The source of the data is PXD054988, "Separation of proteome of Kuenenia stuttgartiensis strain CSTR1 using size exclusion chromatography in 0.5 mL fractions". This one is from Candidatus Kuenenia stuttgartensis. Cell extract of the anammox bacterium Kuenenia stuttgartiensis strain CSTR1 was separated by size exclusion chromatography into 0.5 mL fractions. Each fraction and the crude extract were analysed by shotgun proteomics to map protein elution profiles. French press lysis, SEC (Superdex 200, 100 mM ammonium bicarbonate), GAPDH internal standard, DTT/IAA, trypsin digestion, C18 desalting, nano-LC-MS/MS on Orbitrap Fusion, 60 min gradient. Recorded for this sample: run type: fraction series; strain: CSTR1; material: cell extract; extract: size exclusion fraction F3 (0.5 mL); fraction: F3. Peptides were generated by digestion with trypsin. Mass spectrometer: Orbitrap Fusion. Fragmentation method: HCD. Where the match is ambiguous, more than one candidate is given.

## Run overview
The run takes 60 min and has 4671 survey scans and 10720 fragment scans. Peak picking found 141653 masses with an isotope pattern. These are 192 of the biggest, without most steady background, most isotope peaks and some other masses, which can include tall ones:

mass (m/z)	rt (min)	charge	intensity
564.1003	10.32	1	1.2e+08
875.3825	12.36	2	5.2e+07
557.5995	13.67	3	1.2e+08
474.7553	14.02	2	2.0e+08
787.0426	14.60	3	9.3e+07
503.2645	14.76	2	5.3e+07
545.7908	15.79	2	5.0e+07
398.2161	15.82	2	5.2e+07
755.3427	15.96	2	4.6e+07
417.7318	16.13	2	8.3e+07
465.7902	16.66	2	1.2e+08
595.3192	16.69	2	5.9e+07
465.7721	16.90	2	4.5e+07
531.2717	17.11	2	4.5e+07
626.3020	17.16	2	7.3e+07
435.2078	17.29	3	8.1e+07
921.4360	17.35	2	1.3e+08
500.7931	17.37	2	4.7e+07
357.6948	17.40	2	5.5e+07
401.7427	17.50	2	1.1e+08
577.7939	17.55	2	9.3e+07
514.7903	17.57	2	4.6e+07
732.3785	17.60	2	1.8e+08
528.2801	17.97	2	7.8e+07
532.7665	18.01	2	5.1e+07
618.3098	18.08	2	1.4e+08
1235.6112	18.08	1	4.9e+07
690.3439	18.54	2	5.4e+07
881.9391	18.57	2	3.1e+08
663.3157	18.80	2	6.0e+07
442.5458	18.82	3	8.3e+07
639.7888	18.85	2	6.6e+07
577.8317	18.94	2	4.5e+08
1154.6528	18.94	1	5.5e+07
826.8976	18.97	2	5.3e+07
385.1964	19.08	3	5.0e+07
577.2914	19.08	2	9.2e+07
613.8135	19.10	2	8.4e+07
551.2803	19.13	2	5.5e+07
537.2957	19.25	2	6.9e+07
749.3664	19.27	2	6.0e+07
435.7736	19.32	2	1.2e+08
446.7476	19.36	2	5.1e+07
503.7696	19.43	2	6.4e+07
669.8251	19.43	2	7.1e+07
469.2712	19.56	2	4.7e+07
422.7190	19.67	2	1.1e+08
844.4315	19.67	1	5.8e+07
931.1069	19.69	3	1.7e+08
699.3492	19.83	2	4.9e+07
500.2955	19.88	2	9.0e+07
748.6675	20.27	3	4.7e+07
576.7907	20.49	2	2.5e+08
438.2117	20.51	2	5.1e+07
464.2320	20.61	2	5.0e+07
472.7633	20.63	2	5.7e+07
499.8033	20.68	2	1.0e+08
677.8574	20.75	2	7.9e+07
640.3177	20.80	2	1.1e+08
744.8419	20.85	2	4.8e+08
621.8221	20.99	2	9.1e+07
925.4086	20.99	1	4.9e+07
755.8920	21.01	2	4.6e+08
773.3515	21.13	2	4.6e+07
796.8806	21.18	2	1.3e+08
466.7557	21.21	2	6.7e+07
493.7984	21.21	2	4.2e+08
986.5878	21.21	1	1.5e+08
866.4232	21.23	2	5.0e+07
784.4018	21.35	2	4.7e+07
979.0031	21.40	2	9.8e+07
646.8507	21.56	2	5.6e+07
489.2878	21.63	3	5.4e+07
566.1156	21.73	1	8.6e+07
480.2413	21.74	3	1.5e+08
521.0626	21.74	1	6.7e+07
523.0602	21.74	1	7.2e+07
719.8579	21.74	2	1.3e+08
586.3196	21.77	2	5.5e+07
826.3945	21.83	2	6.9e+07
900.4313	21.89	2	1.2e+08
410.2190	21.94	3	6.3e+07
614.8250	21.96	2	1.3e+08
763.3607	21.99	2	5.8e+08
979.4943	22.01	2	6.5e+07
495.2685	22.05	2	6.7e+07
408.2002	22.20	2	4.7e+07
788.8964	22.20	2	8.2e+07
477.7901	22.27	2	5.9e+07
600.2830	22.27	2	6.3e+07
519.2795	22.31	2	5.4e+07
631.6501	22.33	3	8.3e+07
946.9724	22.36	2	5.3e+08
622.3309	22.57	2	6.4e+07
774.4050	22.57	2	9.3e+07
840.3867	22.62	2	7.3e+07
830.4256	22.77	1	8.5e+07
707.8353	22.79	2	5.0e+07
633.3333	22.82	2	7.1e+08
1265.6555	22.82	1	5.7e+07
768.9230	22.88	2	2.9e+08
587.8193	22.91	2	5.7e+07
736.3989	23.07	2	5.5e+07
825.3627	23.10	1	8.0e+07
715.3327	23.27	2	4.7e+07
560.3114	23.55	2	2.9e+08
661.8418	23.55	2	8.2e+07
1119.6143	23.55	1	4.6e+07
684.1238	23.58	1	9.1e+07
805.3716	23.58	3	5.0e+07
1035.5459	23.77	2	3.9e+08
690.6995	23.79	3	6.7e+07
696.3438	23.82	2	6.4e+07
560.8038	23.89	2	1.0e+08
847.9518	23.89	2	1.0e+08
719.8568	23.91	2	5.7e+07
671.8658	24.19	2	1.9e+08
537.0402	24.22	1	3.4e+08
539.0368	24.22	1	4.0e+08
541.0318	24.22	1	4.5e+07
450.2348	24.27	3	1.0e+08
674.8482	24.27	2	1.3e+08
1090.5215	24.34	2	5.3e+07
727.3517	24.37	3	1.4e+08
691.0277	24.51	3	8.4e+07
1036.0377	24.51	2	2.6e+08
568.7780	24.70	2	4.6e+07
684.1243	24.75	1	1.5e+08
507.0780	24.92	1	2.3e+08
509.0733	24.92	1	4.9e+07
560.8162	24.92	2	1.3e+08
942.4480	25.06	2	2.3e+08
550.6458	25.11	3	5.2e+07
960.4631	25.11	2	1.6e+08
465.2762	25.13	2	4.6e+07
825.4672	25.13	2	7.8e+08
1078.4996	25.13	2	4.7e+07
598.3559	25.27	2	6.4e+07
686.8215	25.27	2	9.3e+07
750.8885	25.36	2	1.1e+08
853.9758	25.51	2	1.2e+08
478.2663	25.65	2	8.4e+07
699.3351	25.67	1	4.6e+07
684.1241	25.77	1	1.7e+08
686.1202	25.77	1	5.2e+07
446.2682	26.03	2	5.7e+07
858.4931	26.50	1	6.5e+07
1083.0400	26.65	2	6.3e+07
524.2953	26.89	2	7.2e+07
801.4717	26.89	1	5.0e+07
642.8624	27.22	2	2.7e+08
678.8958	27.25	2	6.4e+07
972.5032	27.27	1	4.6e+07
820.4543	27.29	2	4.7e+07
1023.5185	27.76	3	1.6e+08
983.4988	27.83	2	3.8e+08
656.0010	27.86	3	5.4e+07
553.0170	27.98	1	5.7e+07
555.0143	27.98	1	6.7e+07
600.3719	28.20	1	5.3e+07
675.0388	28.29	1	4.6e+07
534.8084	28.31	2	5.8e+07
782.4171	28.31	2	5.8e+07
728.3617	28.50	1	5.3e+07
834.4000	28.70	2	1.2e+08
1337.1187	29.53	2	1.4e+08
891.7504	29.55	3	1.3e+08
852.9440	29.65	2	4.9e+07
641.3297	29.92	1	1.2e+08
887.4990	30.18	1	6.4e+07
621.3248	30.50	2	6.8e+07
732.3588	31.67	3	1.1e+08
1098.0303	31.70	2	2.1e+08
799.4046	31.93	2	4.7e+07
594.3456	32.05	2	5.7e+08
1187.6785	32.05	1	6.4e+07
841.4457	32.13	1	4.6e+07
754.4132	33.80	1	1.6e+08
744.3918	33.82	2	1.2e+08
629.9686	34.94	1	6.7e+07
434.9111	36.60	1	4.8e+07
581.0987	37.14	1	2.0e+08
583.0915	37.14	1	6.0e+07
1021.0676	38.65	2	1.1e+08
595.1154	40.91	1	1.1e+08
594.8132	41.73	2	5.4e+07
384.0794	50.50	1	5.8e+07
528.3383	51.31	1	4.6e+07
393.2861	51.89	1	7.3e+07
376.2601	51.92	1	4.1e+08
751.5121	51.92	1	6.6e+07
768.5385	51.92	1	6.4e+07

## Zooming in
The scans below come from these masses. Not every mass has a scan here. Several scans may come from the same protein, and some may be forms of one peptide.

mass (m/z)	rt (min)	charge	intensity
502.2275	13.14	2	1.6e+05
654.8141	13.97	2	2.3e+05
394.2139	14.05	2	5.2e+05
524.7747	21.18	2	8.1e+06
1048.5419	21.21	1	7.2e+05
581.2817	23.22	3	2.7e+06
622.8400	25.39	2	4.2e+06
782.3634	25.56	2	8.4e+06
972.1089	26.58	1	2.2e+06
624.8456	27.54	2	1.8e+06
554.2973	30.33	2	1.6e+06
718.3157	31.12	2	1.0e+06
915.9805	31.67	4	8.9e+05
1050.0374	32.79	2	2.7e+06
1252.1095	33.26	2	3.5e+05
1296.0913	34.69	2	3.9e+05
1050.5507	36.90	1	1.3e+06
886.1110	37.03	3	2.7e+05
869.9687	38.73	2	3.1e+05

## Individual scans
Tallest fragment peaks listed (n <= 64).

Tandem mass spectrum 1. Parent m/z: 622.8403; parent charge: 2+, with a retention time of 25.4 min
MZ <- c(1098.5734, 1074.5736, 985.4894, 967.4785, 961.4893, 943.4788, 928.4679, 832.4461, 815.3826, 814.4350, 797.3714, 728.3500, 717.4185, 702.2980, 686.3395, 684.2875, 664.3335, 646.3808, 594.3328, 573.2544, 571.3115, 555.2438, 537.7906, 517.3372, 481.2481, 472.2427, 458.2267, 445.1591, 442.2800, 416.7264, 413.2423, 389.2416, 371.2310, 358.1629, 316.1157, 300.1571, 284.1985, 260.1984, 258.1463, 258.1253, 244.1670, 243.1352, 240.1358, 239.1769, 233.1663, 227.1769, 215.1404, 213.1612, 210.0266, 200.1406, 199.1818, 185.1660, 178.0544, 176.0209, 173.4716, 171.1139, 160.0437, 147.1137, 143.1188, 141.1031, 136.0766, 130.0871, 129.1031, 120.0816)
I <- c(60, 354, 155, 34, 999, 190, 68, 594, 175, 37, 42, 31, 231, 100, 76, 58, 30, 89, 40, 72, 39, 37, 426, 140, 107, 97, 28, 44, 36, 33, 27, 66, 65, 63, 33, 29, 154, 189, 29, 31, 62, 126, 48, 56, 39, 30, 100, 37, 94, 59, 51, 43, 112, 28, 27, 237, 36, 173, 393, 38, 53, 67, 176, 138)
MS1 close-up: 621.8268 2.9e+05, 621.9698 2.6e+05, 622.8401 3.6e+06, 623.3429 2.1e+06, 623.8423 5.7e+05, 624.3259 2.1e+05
Labelled peaks: y1-H2O at 129.1031 | y1-NH3 at 130.0871 | a2 at 143.1188 | y1 at 147.1137 | b2 at 171.1139 | int LI-CO at 199.1818 | int IE-CO at 215.1404 | int LI at 227.1769 | int EK-H2O at 240.1358 | int IE at 243.1352 | int EK at 258.1463 | y2 at 260.1984 | b3 at 284.1985 | int EDA at 316.1157 | int IED at 358.1629 | y3-H2O at 371.2310 | y3 at 389.2416 | b4 at 413.2423 | y7²⁺ at 416.7264 | int EDAE at 445.1591 | int AEKE at 458.2267 | y8-H2O²⁺ at 472.2427 | y8²⁺ at 481.2481 | y4 at 517.3372 | y9²⁺ at 537.7906 | y10²⁺ at 594.3328 | y5 at 646.3808 | y6 at 717.4185 | b7 at 728.3500 | y7-H2O at 814.4350 | y7 at 832.4461 | y8-H2O at 943.4788 | y8 at 961.4893 | b9-H2O at 967.4785 | b9 at 985.4894 | y9 at 1074.5736 | b10 at 1098.5734
First choice: GLIEDAEKELK
Probability correct: 99%
Source protein: Exported protein (KsCSTR_31420, Q1Q4Y7, Kuenenia stuttgartiensis)

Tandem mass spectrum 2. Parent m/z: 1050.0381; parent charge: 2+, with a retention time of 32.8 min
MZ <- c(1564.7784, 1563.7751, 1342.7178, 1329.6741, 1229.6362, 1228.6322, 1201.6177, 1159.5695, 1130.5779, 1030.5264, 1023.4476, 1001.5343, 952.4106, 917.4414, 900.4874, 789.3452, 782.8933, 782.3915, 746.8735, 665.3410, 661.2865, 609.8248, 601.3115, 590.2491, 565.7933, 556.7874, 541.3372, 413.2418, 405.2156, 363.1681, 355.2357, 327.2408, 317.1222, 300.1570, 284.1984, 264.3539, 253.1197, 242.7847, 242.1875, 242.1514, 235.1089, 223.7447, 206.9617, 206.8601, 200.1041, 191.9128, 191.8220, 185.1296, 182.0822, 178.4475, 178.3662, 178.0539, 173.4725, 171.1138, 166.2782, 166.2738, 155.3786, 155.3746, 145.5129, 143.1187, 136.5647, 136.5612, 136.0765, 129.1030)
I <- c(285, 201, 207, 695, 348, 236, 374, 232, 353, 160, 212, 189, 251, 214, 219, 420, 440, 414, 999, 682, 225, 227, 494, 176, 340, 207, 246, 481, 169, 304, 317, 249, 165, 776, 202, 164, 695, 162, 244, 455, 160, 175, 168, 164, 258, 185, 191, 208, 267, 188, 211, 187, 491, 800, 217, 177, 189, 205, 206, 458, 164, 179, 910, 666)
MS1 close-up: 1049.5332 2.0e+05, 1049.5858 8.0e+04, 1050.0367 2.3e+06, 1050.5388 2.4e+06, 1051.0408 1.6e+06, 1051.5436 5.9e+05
Labelled peaks: Imm-Y at 136.0765 | a2 at 143.1187 | b2 at 171.1138 | y1 at 182.0822 | int AL at 185.1296 | int AQ at 200.1041 | y2-H2O at 235.1089 | int ALG at 242.1514 | int LK at 242.1875 | y2 at 253.1197 | int LGI at 284.1984 | b3 at 300.1570 | int ALGI at 355.2357 | int AQY at 363.1681 | y4-H2O at 405.2156 | b4 at 413.2418 | b5 at 541.3372 | b10-H2O²⁺ at 556.7874 | b10²⁺ at 565.7933 | int PDFTE at 590.2491 | b11²⁺ at 601.3115 | int PDFTEA at 661.2865 | b12²⁺ at 665.3410 | b13²⁺ at 746.8735 | b14²⁺ at 782.3915 | b14²⁺ isotope at 782.8933 | b8 at 900.4874 | b9 at 1001.5343 | b10 at 1130.5779 | b11 at 1201.6177 | b12 at 1329.6741 | b14 at 1563.7751 | b14 isotope at 1564.7784
First choice: AVELKPDFTEAQYALGIAY
Probability correct: 99%
Source protein: Exported protein (KsCSTR_31420, Q1Q4Y7, Kuenenia stuttgartiensis)

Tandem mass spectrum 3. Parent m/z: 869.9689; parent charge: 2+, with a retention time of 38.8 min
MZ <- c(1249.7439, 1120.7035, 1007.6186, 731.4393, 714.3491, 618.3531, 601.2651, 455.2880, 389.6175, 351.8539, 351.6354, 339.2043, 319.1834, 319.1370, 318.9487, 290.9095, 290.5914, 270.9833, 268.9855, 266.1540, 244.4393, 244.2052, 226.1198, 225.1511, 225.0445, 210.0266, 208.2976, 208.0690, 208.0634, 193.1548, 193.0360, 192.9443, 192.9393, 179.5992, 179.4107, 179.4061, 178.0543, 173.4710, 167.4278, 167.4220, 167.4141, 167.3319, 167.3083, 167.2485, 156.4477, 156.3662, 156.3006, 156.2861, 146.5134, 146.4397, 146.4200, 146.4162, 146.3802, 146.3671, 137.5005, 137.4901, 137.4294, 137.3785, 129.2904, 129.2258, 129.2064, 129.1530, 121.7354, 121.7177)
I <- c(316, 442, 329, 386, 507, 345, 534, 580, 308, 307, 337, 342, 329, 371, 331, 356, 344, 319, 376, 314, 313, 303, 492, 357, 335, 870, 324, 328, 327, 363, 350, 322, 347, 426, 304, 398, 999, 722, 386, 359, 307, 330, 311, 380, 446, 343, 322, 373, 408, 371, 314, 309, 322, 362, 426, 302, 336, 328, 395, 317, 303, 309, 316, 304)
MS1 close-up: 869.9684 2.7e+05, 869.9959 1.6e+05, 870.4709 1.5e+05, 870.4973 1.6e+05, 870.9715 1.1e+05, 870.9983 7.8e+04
Labelled peaks: b4 at 455.2880 | b6 at 731.4393
First choice: IVLELYPYDPQILY
Probability correct: 40%
Runners-up: something else, probability 60%
Source protein: Exported protein (KsCSTR_31420, Q1Q4Y7, Kuenenia stuttgartiensis), if the peptide is right

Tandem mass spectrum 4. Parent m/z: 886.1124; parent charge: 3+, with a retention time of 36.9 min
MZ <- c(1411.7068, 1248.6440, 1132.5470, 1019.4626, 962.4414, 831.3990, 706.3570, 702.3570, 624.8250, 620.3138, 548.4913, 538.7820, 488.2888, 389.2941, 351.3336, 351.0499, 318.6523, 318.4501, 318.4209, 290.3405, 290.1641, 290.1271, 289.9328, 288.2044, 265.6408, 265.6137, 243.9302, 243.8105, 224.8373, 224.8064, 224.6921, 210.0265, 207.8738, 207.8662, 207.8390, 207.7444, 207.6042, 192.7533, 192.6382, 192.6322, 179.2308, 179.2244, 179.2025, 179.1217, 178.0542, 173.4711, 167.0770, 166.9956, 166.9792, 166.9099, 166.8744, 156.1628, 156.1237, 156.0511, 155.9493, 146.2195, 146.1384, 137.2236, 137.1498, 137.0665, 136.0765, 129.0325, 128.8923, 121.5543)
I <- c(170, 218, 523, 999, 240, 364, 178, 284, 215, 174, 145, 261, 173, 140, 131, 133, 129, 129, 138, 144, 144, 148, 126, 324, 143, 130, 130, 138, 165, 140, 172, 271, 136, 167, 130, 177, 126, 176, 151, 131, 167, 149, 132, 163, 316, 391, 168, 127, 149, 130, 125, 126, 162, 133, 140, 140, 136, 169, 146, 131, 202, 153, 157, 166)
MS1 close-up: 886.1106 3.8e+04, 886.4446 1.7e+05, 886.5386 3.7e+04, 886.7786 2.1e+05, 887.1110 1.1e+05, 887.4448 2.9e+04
Labelled peaks: no ion series assigned
First choice: no peptide assigned

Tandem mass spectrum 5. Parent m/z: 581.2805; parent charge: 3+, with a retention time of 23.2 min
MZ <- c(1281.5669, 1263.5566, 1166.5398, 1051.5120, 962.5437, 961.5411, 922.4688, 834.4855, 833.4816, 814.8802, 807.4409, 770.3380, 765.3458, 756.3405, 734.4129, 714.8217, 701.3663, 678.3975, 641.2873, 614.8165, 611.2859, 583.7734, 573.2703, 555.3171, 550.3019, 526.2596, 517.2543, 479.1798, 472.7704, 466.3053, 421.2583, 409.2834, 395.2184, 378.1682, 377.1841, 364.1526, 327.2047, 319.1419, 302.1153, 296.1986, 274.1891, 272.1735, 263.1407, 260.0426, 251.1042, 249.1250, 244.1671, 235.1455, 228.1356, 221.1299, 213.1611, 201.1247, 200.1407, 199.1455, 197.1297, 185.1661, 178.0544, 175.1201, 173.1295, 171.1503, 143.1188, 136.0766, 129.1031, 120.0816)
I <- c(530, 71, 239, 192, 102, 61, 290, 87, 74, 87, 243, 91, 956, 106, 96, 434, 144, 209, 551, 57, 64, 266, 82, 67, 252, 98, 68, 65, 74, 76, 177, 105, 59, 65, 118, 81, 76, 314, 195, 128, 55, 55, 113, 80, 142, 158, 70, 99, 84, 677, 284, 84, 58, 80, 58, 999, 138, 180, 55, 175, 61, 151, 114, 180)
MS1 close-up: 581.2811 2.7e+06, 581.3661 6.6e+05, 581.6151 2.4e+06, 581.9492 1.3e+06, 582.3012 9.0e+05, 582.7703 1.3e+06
Labelled peaks: Imm-F at 120.0816 | int VT-CO at 173.1295 | y1 at 175.1201 | a2 at 185.1661 | int VT at 201.1247 | b2 at 213.1611 | int TF-CO at 221.1299 | int TF at 249.1250 | y2 at 274.1891 | b3-H2O at 296.1986 | int TFD at 364.1526 | y6-H2O²⁺ at 395.2184 | y3 at 421.2583 | int TFDD at 479.1798 | y8-H2O²⁺ at 517.2543 | y8²⁺ at 526.2596 | y4 at 550.3019 | y9²⁺ at 583.7734 | y10²⁺ at 641.2873 | y5 at 678.3975 | y11²⁺ at 714.8217 | y12-H2O²⁺ at 756.3405 | y12²⁺ at 765.3458 | y6 at 807.4409 | y13²⁺ at 814.8802 | y7 at 922.4688 | y8 at 1051.5120 | y9 at 1166.5398 | y10-H2O at 1263.5566 | y10 at 1281.5669
First choice: LVTFDDEDEKEFVR
Probability correct: 99%
Source protein: Small soluble cyt c (KsCSTR_40370, Q1Q7P2, Kuenenia stuttgartiensis)

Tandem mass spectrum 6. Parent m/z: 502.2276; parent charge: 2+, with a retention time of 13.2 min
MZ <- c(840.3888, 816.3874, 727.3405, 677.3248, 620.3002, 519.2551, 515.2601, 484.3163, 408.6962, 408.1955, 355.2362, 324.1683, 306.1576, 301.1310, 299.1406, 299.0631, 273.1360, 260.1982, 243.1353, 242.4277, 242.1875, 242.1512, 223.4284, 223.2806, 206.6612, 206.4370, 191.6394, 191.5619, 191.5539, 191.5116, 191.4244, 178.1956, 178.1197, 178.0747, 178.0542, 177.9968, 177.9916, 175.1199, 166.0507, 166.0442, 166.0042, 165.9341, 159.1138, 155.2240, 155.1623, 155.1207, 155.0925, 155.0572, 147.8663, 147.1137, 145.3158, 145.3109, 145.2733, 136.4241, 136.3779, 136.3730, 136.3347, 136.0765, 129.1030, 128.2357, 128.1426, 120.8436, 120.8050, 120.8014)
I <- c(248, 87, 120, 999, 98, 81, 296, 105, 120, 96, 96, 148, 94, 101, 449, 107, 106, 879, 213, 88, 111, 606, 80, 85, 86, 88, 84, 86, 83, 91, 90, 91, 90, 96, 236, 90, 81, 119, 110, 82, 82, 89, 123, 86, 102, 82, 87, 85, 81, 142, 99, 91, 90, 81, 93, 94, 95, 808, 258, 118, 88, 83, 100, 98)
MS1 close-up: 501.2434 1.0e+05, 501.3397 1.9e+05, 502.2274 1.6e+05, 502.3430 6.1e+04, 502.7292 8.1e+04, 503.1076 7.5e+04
Labelled peaks: Imm-Y at 136.0765 | y1 at 175.1199 | a2 at 299.1406 | y4 at 519.2551 | y5 at 620.3002 | y6 at 677.3248 | y7 at 840.3888
First choice: YYGTENTR
Probability correct: 90%
Source protein: Small soluble cyt c (KsCSTR_40370, Q1Q7P2, Kuenenia stuttgartiensis)

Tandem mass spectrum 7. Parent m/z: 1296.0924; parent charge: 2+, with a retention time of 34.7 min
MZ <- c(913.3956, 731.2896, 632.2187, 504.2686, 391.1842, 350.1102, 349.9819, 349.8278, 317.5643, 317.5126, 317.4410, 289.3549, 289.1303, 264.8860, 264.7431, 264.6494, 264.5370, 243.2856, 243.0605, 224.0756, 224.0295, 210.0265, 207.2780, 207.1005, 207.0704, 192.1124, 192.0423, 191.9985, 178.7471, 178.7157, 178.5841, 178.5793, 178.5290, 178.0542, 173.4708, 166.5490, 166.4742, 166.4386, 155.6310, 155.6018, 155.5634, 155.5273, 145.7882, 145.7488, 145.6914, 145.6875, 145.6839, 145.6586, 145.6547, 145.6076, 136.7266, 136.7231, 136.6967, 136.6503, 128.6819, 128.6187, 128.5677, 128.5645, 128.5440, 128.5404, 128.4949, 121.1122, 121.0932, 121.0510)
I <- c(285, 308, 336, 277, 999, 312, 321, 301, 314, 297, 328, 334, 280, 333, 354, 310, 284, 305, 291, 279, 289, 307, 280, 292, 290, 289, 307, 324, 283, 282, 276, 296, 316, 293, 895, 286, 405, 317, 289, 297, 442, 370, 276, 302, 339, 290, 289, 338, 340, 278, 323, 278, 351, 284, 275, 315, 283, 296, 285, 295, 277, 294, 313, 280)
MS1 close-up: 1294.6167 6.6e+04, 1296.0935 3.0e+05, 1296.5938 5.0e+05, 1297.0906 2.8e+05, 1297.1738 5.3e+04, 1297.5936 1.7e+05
Labelled peaks: no ion series assigned
First choice: unidentified

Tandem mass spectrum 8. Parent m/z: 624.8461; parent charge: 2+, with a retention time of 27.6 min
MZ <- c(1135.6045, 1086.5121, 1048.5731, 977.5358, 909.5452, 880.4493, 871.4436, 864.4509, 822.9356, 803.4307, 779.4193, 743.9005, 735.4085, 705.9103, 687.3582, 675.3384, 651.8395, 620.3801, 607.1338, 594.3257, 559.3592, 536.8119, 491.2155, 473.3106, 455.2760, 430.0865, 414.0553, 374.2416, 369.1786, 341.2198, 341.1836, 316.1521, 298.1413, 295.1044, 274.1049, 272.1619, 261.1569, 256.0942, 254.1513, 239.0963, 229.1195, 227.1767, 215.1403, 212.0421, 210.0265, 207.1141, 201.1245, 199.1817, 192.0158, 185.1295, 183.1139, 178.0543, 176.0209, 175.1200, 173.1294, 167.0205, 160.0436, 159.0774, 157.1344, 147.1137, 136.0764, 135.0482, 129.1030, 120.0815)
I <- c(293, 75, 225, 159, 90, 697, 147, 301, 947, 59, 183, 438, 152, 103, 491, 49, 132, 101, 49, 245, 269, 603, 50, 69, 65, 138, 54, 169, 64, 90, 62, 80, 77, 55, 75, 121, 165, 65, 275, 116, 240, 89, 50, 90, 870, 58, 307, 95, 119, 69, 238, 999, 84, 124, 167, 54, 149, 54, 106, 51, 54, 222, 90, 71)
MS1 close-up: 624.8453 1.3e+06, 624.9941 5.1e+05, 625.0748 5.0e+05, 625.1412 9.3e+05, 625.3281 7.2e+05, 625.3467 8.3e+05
Labelled peaks: Imm-F at 120.0815 | y1-H2O at 129.1030 | y1 at 147.1137 | a2 at 173.1294 | b2-H2O at 183.1139 | b2 at 201.1245 | b3-H2O at 254.1513 | y2 at 261.1569 | b3 at 272.1619 | y3 at 374.2416 | y4 at 473.3106 | int EDFV at 491.2155 | y5 at 620.3801 | y6 at 735.4085 | y7 at 864.4509 | y8 at 977.5358 | y9 at 1048.5731 | y10 at 1135.6045
First choice: ISALEDFVINK
Probability correct: 99%
Source protein: Small soluble cyt c (KsCSTR_40370, Q1Q7P2, Kuenenia stuttgartiensis)

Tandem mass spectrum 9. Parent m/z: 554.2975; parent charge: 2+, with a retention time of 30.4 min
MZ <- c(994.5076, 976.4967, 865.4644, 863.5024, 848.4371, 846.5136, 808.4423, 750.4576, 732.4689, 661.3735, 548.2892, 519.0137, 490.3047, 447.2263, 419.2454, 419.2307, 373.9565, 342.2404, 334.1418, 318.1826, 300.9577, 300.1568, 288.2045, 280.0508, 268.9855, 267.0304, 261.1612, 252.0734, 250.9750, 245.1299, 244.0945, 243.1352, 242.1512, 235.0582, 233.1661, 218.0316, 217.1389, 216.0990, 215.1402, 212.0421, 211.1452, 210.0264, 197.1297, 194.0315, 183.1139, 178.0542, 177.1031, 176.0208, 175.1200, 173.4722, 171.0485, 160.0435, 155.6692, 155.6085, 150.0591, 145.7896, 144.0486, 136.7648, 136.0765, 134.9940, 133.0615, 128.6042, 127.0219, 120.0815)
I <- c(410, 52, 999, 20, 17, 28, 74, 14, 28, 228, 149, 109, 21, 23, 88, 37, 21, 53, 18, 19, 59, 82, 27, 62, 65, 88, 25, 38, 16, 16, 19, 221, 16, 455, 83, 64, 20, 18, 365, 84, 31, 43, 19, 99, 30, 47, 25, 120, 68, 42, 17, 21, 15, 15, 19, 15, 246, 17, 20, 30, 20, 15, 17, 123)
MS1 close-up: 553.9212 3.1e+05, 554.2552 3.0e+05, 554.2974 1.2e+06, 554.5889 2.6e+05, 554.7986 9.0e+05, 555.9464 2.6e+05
Labelled peaks: Imm-F at 120.0815 | y1 at 175.1200 | a2 at 215.1402 | int FL-CO at 233.1661 | b2 at 243.1352 | int FL at 261.1612 | y2 at 288.2045 | b3 at 300.1568 | int GFL at 318.1826 | int EGF at 334.1418 | a4 at 419.2307 | y3 at 419.2454 | b4 at 447.2263 | y4 at 548.2892 | y5 at 661.3735 | y6 at 808.4423 | y7-NH3 at 848.4371 | y7 at 865.4644 | y8-H2O at 976.4967 | y8 at 994.5076
First choice: IEGFLEMIR
Probability correct: 99%
Source protein: Uncharacterized protein (kuste3119, Q1Q1I5, Kuenenia stuttgartiensis)

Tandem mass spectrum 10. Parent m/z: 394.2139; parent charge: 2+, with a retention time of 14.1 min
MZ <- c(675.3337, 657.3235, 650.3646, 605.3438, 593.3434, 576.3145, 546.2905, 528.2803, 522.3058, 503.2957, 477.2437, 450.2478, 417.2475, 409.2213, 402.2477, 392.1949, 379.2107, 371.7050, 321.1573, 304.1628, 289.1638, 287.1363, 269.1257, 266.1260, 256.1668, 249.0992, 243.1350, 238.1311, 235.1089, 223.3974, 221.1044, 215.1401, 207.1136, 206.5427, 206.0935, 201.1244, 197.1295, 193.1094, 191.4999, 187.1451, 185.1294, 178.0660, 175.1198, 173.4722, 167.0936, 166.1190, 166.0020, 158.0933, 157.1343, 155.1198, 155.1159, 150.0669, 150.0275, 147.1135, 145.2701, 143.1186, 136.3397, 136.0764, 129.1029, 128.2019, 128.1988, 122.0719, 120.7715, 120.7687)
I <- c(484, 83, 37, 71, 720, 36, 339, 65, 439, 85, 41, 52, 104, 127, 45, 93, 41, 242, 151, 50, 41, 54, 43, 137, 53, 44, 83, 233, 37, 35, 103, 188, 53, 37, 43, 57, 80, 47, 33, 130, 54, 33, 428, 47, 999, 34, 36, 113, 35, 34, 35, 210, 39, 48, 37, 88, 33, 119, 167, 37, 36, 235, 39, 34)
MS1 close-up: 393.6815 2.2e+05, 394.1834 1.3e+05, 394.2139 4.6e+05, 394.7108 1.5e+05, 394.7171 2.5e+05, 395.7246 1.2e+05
Labelled peaks: Imm-Y at 136.0764 | a2 at 157.1343 | y1-NH3 at 158.0933 | y1 at 175.1198 | b2 at 185.1294 | y2-NH3 at 321.1573 | b4 at 379.2107 | y3-NH3 at 392.1949 | y3 at 409.2213 | b5 at 450.2478
First choice: AIGHAYR
Probability correct: 90%
Source protein: Uncharacterized protein (kuste3119, Q1Q1I5, Kuenenia stuttgartiensis)

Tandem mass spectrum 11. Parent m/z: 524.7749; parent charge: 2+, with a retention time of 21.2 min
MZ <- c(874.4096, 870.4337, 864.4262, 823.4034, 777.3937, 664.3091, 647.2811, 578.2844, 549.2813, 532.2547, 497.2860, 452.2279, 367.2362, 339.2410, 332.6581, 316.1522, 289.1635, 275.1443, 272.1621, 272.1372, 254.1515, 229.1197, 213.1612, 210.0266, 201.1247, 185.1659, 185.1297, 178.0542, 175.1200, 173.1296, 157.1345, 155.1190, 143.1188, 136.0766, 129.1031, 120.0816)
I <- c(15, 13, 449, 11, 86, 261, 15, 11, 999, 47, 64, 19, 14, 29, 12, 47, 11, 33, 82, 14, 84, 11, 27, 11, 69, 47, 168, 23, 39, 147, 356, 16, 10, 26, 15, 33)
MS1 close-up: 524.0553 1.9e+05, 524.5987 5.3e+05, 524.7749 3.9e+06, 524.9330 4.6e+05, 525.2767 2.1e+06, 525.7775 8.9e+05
Labelled peaks: Imm-Y at 136.0766 | a2 at 157.1345 | int LS-CO at 173.1296 | y1 at 175.1200 | b2 at 185.1297 | int LS at 201.1247 | int ID at 229.1197 | b3-H2O at 254.1515 | y2-NH3 at 272.1372 | b3 at 272.1621 | y4²⁺ at 275.1443 | y2 at 289.1635 | int SID at 316.1522 | y5²⁺ at 332.6581 | b4-H2O at 367.2362 | y3 at 452.2279 | y4-NH3 at 532.2547 | y4 at 549.2813 | y5-NH3 at 647.2811 | y5 at 664.3091 | y6 at 777.3937 | y7 at 864.4262
First choice: ALSIDPYNR
Probability correct: 99%
Source protein: Exported protein (KsCSTR_31420, Q1Q4Y7, Kuenenia stuttgartiensis)

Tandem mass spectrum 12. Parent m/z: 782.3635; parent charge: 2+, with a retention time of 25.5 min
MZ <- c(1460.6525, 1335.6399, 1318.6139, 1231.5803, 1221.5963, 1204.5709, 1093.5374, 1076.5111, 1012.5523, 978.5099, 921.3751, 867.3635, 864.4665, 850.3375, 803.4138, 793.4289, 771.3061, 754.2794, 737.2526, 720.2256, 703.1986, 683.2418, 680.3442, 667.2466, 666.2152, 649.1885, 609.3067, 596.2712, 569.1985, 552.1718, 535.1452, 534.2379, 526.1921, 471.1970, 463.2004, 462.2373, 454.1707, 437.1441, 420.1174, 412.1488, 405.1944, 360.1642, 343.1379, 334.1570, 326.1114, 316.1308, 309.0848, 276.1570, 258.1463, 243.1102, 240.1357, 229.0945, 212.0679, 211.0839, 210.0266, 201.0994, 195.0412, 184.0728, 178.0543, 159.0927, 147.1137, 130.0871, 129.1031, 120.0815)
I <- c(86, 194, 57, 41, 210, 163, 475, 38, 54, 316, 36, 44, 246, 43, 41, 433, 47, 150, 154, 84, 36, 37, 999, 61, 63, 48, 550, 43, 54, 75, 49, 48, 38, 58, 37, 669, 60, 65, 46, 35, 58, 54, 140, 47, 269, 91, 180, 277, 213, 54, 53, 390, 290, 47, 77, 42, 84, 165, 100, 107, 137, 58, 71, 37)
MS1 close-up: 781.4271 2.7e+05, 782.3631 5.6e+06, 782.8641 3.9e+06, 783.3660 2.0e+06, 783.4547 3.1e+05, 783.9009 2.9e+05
Labelled peaks: Imm-F at 120.0815 | y1-H2O at 129.1031 | y1-NH3 at 130.0871 | y1 at 147.1137 | Imm-W at 159.0927 | a2 at 201.0994 | b2-H2O at 211.0839 | b2-NH3 at 212.0679 | b2 at 229.0945 | int NQ at 243.1102 | y2-H2O at 258.1463 | y2 at 276.1570 | int WE at 316.1308 | b3-NH3 at 326.1114 | int FW at 334.1570 | b3 at 343.1379 | int AFW at 405.1944 | b4-NH3 at 454.1707 | y3 at 462.2373 | int FWE at 463.2004 | b4 at 471.1970 | int AFWE at 534.2379 | b5-NH3 at 569.1985 | y4 at 609.3067 | y5 at 680.3442 | b6-NH3 at 683.2418 | b7-NH3 at 754.2794 | b7 at 771.3061 | y6 at 793.4289 | y7 at 864.4665 | b8-NH3 at 867.3635 | y8 at 978.5099 | y9-NH3 at 1076.5111 | y9 at 1093.5374 | y10-NH3 at 1204.5709 | y10 at 1221.5963 | y11-NH3 at 1318.6139 | y11 at 1335.6399
First choice: NNNQDNAIAFWEK
Probability correct: 99%
Source protein: Exported protein (KsCSTR_31420, Q1Q4Y7, Kuenenia stuttgartiensis)

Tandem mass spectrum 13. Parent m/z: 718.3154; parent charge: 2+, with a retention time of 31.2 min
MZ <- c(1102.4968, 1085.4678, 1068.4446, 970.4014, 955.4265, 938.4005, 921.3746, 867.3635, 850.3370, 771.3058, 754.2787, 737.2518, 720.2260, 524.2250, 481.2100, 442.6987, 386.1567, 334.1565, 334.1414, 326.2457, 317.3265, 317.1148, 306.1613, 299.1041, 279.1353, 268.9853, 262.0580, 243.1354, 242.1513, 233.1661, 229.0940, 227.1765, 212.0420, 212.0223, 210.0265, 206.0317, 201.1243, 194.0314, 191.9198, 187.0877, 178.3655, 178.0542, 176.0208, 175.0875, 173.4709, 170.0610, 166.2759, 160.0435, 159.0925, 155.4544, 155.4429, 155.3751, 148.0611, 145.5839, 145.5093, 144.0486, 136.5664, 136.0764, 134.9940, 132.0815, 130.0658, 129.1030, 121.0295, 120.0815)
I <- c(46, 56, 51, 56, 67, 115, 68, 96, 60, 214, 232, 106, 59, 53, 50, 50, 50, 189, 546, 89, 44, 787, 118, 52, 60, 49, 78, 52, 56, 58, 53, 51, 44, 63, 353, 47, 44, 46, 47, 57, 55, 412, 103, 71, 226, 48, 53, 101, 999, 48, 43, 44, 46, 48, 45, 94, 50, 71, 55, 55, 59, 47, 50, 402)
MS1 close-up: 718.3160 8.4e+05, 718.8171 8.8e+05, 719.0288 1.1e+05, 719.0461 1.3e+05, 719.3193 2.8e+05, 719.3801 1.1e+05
Compared with scan 12, the neutral mass is about 128.10 Da lighter. The peaks in common include that scan's b2 and b7. Moved by the same mass: scan 12's y2 to 148.0611 (y1 here), y3 to 334.1414 (y2 here), y4 to 481.2100 (y3 here).
Labelled peaks: Imm-F at 120.0815 | y1 at 148.0611 | Imm-W at 159.0925 | b2 at 229.0940 | y2 at 334.1414 | y3 at 481.2100 | b7-NH3 at 754.2787 | b7 at 771.3058 | b8-NH3 at 867.3635 | b9-NH3 at 938.4005 | b9 at 955.4265 | b10-NH3 at 1085.4678 | b10 at 1102.4968
First choice: NNNQDNAIAFWE
Probability correct: 85%
Runners-up: something else, probability 15%
Source protein: Exported protein (KsCSTR_31420, Q1Q4Y7, Kuenenia stuttgartiensis)

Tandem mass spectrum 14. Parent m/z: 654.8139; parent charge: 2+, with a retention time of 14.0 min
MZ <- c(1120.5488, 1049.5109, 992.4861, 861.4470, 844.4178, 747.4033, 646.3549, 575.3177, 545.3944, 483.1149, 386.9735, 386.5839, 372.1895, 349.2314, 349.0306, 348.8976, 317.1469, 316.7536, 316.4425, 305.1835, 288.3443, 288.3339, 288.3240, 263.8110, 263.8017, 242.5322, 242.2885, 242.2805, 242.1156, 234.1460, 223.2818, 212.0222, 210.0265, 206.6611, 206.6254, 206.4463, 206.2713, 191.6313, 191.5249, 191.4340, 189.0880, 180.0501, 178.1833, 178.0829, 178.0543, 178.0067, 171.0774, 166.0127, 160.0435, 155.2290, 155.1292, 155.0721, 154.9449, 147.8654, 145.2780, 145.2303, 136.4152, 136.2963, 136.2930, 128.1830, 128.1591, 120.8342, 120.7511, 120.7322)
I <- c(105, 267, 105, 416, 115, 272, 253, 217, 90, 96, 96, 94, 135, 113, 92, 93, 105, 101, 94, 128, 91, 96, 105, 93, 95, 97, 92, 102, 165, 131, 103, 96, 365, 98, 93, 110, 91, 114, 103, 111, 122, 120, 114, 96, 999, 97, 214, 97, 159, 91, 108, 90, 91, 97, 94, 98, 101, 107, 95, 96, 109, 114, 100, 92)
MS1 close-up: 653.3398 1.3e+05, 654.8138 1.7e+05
Labelled peaks: b2-H2O at 171.0774 | b2 at 189.0880 | y2 at 234.1460 | b3-H2O at 242.1156 | y3 at 305.1835 | b4 at 317.1469 | int NVAS at 372.1895 | y6 at 575.3177 | y7 at 646.3549 | y8 at 747.4033 | y9-NH3 at 844.4178 | y9 at 861.4470 | y10 at 992.4861 | y11 at 1049.5109 | y12 at 1120.5488
First choice: STAGMNTAGNVASK
Probability correct: 99%
Source protein: Transcription factor CBF/NF-Y/archaeal histone domain-containing protein (kuste2545, Q1Q6V0, Kuenenia stuttgartiensis)

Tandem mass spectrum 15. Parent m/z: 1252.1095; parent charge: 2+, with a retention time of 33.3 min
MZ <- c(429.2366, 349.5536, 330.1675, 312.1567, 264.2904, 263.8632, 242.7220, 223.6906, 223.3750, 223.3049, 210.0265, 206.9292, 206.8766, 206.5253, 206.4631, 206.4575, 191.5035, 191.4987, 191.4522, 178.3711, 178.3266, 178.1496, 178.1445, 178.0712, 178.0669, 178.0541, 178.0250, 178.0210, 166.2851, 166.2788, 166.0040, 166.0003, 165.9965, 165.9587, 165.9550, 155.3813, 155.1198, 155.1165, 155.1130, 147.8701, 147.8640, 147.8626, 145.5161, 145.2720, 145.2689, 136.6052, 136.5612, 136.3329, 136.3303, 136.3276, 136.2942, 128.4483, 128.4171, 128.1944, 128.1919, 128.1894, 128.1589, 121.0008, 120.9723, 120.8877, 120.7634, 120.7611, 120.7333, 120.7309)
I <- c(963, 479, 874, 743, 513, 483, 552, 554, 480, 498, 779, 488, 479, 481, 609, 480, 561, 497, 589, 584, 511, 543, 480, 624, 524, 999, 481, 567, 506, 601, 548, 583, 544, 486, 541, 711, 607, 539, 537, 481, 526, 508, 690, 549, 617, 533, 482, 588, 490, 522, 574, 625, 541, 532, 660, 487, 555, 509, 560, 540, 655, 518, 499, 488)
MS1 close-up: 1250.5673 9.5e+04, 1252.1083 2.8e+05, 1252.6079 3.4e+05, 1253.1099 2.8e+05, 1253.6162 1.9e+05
Labelled peaks: no ion series assigned
First choice: no reliable match

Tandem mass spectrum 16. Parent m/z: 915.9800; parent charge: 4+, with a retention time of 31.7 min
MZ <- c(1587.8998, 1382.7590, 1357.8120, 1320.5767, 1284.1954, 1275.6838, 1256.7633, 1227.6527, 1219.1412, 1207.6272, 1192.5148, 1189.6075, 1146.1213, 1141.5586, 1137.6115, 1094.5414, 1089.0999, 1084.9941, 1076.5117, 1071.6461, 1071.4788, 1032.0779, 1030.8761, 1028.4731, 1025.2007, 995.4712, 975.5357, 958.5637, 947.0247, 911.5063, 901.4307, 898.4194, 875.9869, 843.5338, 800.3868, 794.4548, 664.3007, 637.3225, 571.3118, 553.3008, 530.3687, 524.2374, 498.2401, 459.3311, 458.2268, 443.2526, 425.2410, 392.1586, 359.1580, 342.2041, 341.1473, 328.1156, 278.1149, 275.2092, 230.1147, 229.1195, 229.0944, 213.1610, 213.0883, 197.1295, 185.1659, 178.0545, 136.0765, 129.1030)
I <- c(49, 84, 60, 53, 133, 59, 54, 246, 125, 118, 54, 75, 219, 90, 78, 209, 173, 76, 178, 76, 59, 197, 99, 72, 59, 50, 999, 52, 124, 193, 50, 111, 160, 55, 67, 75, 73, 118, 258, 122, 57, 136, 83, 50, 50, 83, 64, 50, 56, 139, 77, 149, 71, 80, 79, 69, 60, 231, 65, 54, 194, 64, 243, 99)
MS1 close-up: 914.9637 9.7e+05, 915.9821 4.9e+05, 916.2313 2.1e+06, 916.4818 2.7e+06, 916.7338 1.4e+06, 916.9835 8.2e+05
Labelled peaks: y1-H2O at 129.1030 | Imm-Y at 136.0765 | a2 at 185.1659 | int PV at 197.1295 | int PD at 213.0883 | b2 at 213.1610 | int NN at 229.0944 | int LD at 229.1195 | int TQ at 230.1147 | y2 at 275.2092 | int YN at 278.1149 | int PDD at 328.1156 | int QPD at 341.1473 | b3 at 342.2041 | int ETQ at 359.1580 | int YNN at 392.1586 | b4-H2O at 425.2410 | b4 at 443.2526 | y4 at 459.3311 | int PDDPV at 524.2374 | y5 at 530.3687 | b5-H2O at 553.3008 | b5 at 571.3118 | int PDDPVL at 637.3225 | y15²⁺ at 794.4548 | y8 at 843.5338 | y16²⁺ at 875.9869 | b8 at 898.4194 | y17²⁺ at 911.5063 | y18²⁺ at 947.0247 | y9 at 958.5637 | y19²⁺ at 975.5357 | b9 at 995.4712 | y29³⁺ at 1030.8761 | y20²⁺ at 1032.0779 | y10 at 1071.6461 | y21²⁺ at 1089.0999 | b10 at 1094.5414 | y22-NH3²⁺ at 1137.6115 | y22²⁺ at 1146.1213 | b11-H2O at 1189.6075 | b11 at 1207.6272 | y23-NH3²⁺ at 1219.1412 | y23²⁺ at 1227.6527 | y12 at 1256.7633 | y24-NH3²⁺ at 1275.6838 | y24²⁺ at 1284.1954 | y13 at 1357.8120 | y15 at 1587.8998
First choice: VLETQPDDPVLYNNLGAAYTETGKLDEAIAALKK
Probability correct: 99%
Source protein: Exported protein (KsCSTR_31420, Q1Q4Y7, Kuenenia stuttgartiensis)

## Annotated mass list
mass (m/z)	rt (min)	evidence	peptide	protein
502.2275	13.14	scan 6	YYGTENTR	Small soluble cyt c (Q1Q7P2)
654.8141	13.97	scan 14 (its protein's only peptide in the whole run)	STAGMNTAGNVASK	Transcription factor CBF/NF-Y/archaeal histone domain-containing protein (Q1Q6V0) (rests on one peptide)
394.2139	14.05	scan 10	AIGHAYR	Uncharacterized protein (Q1Q1I5)
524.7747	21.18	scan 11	ALSIDPYNR	Exported protein (Q1Q4Y7)
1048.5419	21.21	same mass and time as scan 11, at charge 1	ALSIDPYNR	Exported protein (Q1Q4Y7)
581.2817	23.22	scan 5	LVTFDDEDEKEFVR	Small soluble cyt c (Q1Q7P2)
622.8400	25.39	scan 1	GLIEDAEKELK	Exported protein (Q1Q4Y7)
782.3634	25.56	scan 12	NNNQDNAIAFWEK	Exported protein (Q1Q4Y7)
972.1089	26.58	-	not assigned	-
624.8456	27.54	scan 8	ISALEDFVINK	Small soluble cyt c (Q1Q7P2)
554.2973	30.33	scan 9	IEGFLEMIR	Uncharacterized protein (Q1Q1I5)
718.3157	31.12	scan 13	NNNQDNAIAFWE	Exported protein (Q1Q4Y7)
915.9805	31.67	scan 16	VLETQPDDPVLYNNLGAAYTETGKLDEAIAALKK	Exported protein (Q1Q4Y7)
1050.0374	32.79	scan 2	AVELKPDFTEAQYALGIAY	Exported protein (Q1Q4Y7)
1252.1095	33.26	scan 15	not assigned	-
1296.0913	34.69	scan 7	not assigned	-
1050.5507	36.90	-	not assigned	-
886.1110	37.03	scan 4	not assigned	-
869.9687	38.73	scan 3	IVLELYPYDPQILY (only a guess)	Exported protein (Q1Q4Y7), if the peptide is right

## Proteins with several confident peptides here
- Scans 1, 2, 11, 12, 13 and 16: 6 peptides of Exported protein (KsCSTR_31420, Q1Q4Y7, Kuenenia stuttgartiensis). These scans cover residues 55-63, 110-141, 157-190 and 213-223 of its 236 residues. Scan 3 may belong here too.
- Scans 5, 6 and 8: 3 peptides of Small soluble cyt c (KsCSTR_40370, Q1Q7P2, Kuenenia stuttgartiensis). These scans cover residues 395-402, 538-551 and 578-588 of its 839 residues.
- Scans 9 and 10: 2 peptides of Uncharacterized protein (kuste3119, Q1Q1I5, Kuenenia stuttgartiensis). These scans cover residues 139-145 and 432-440 of its 455 residues.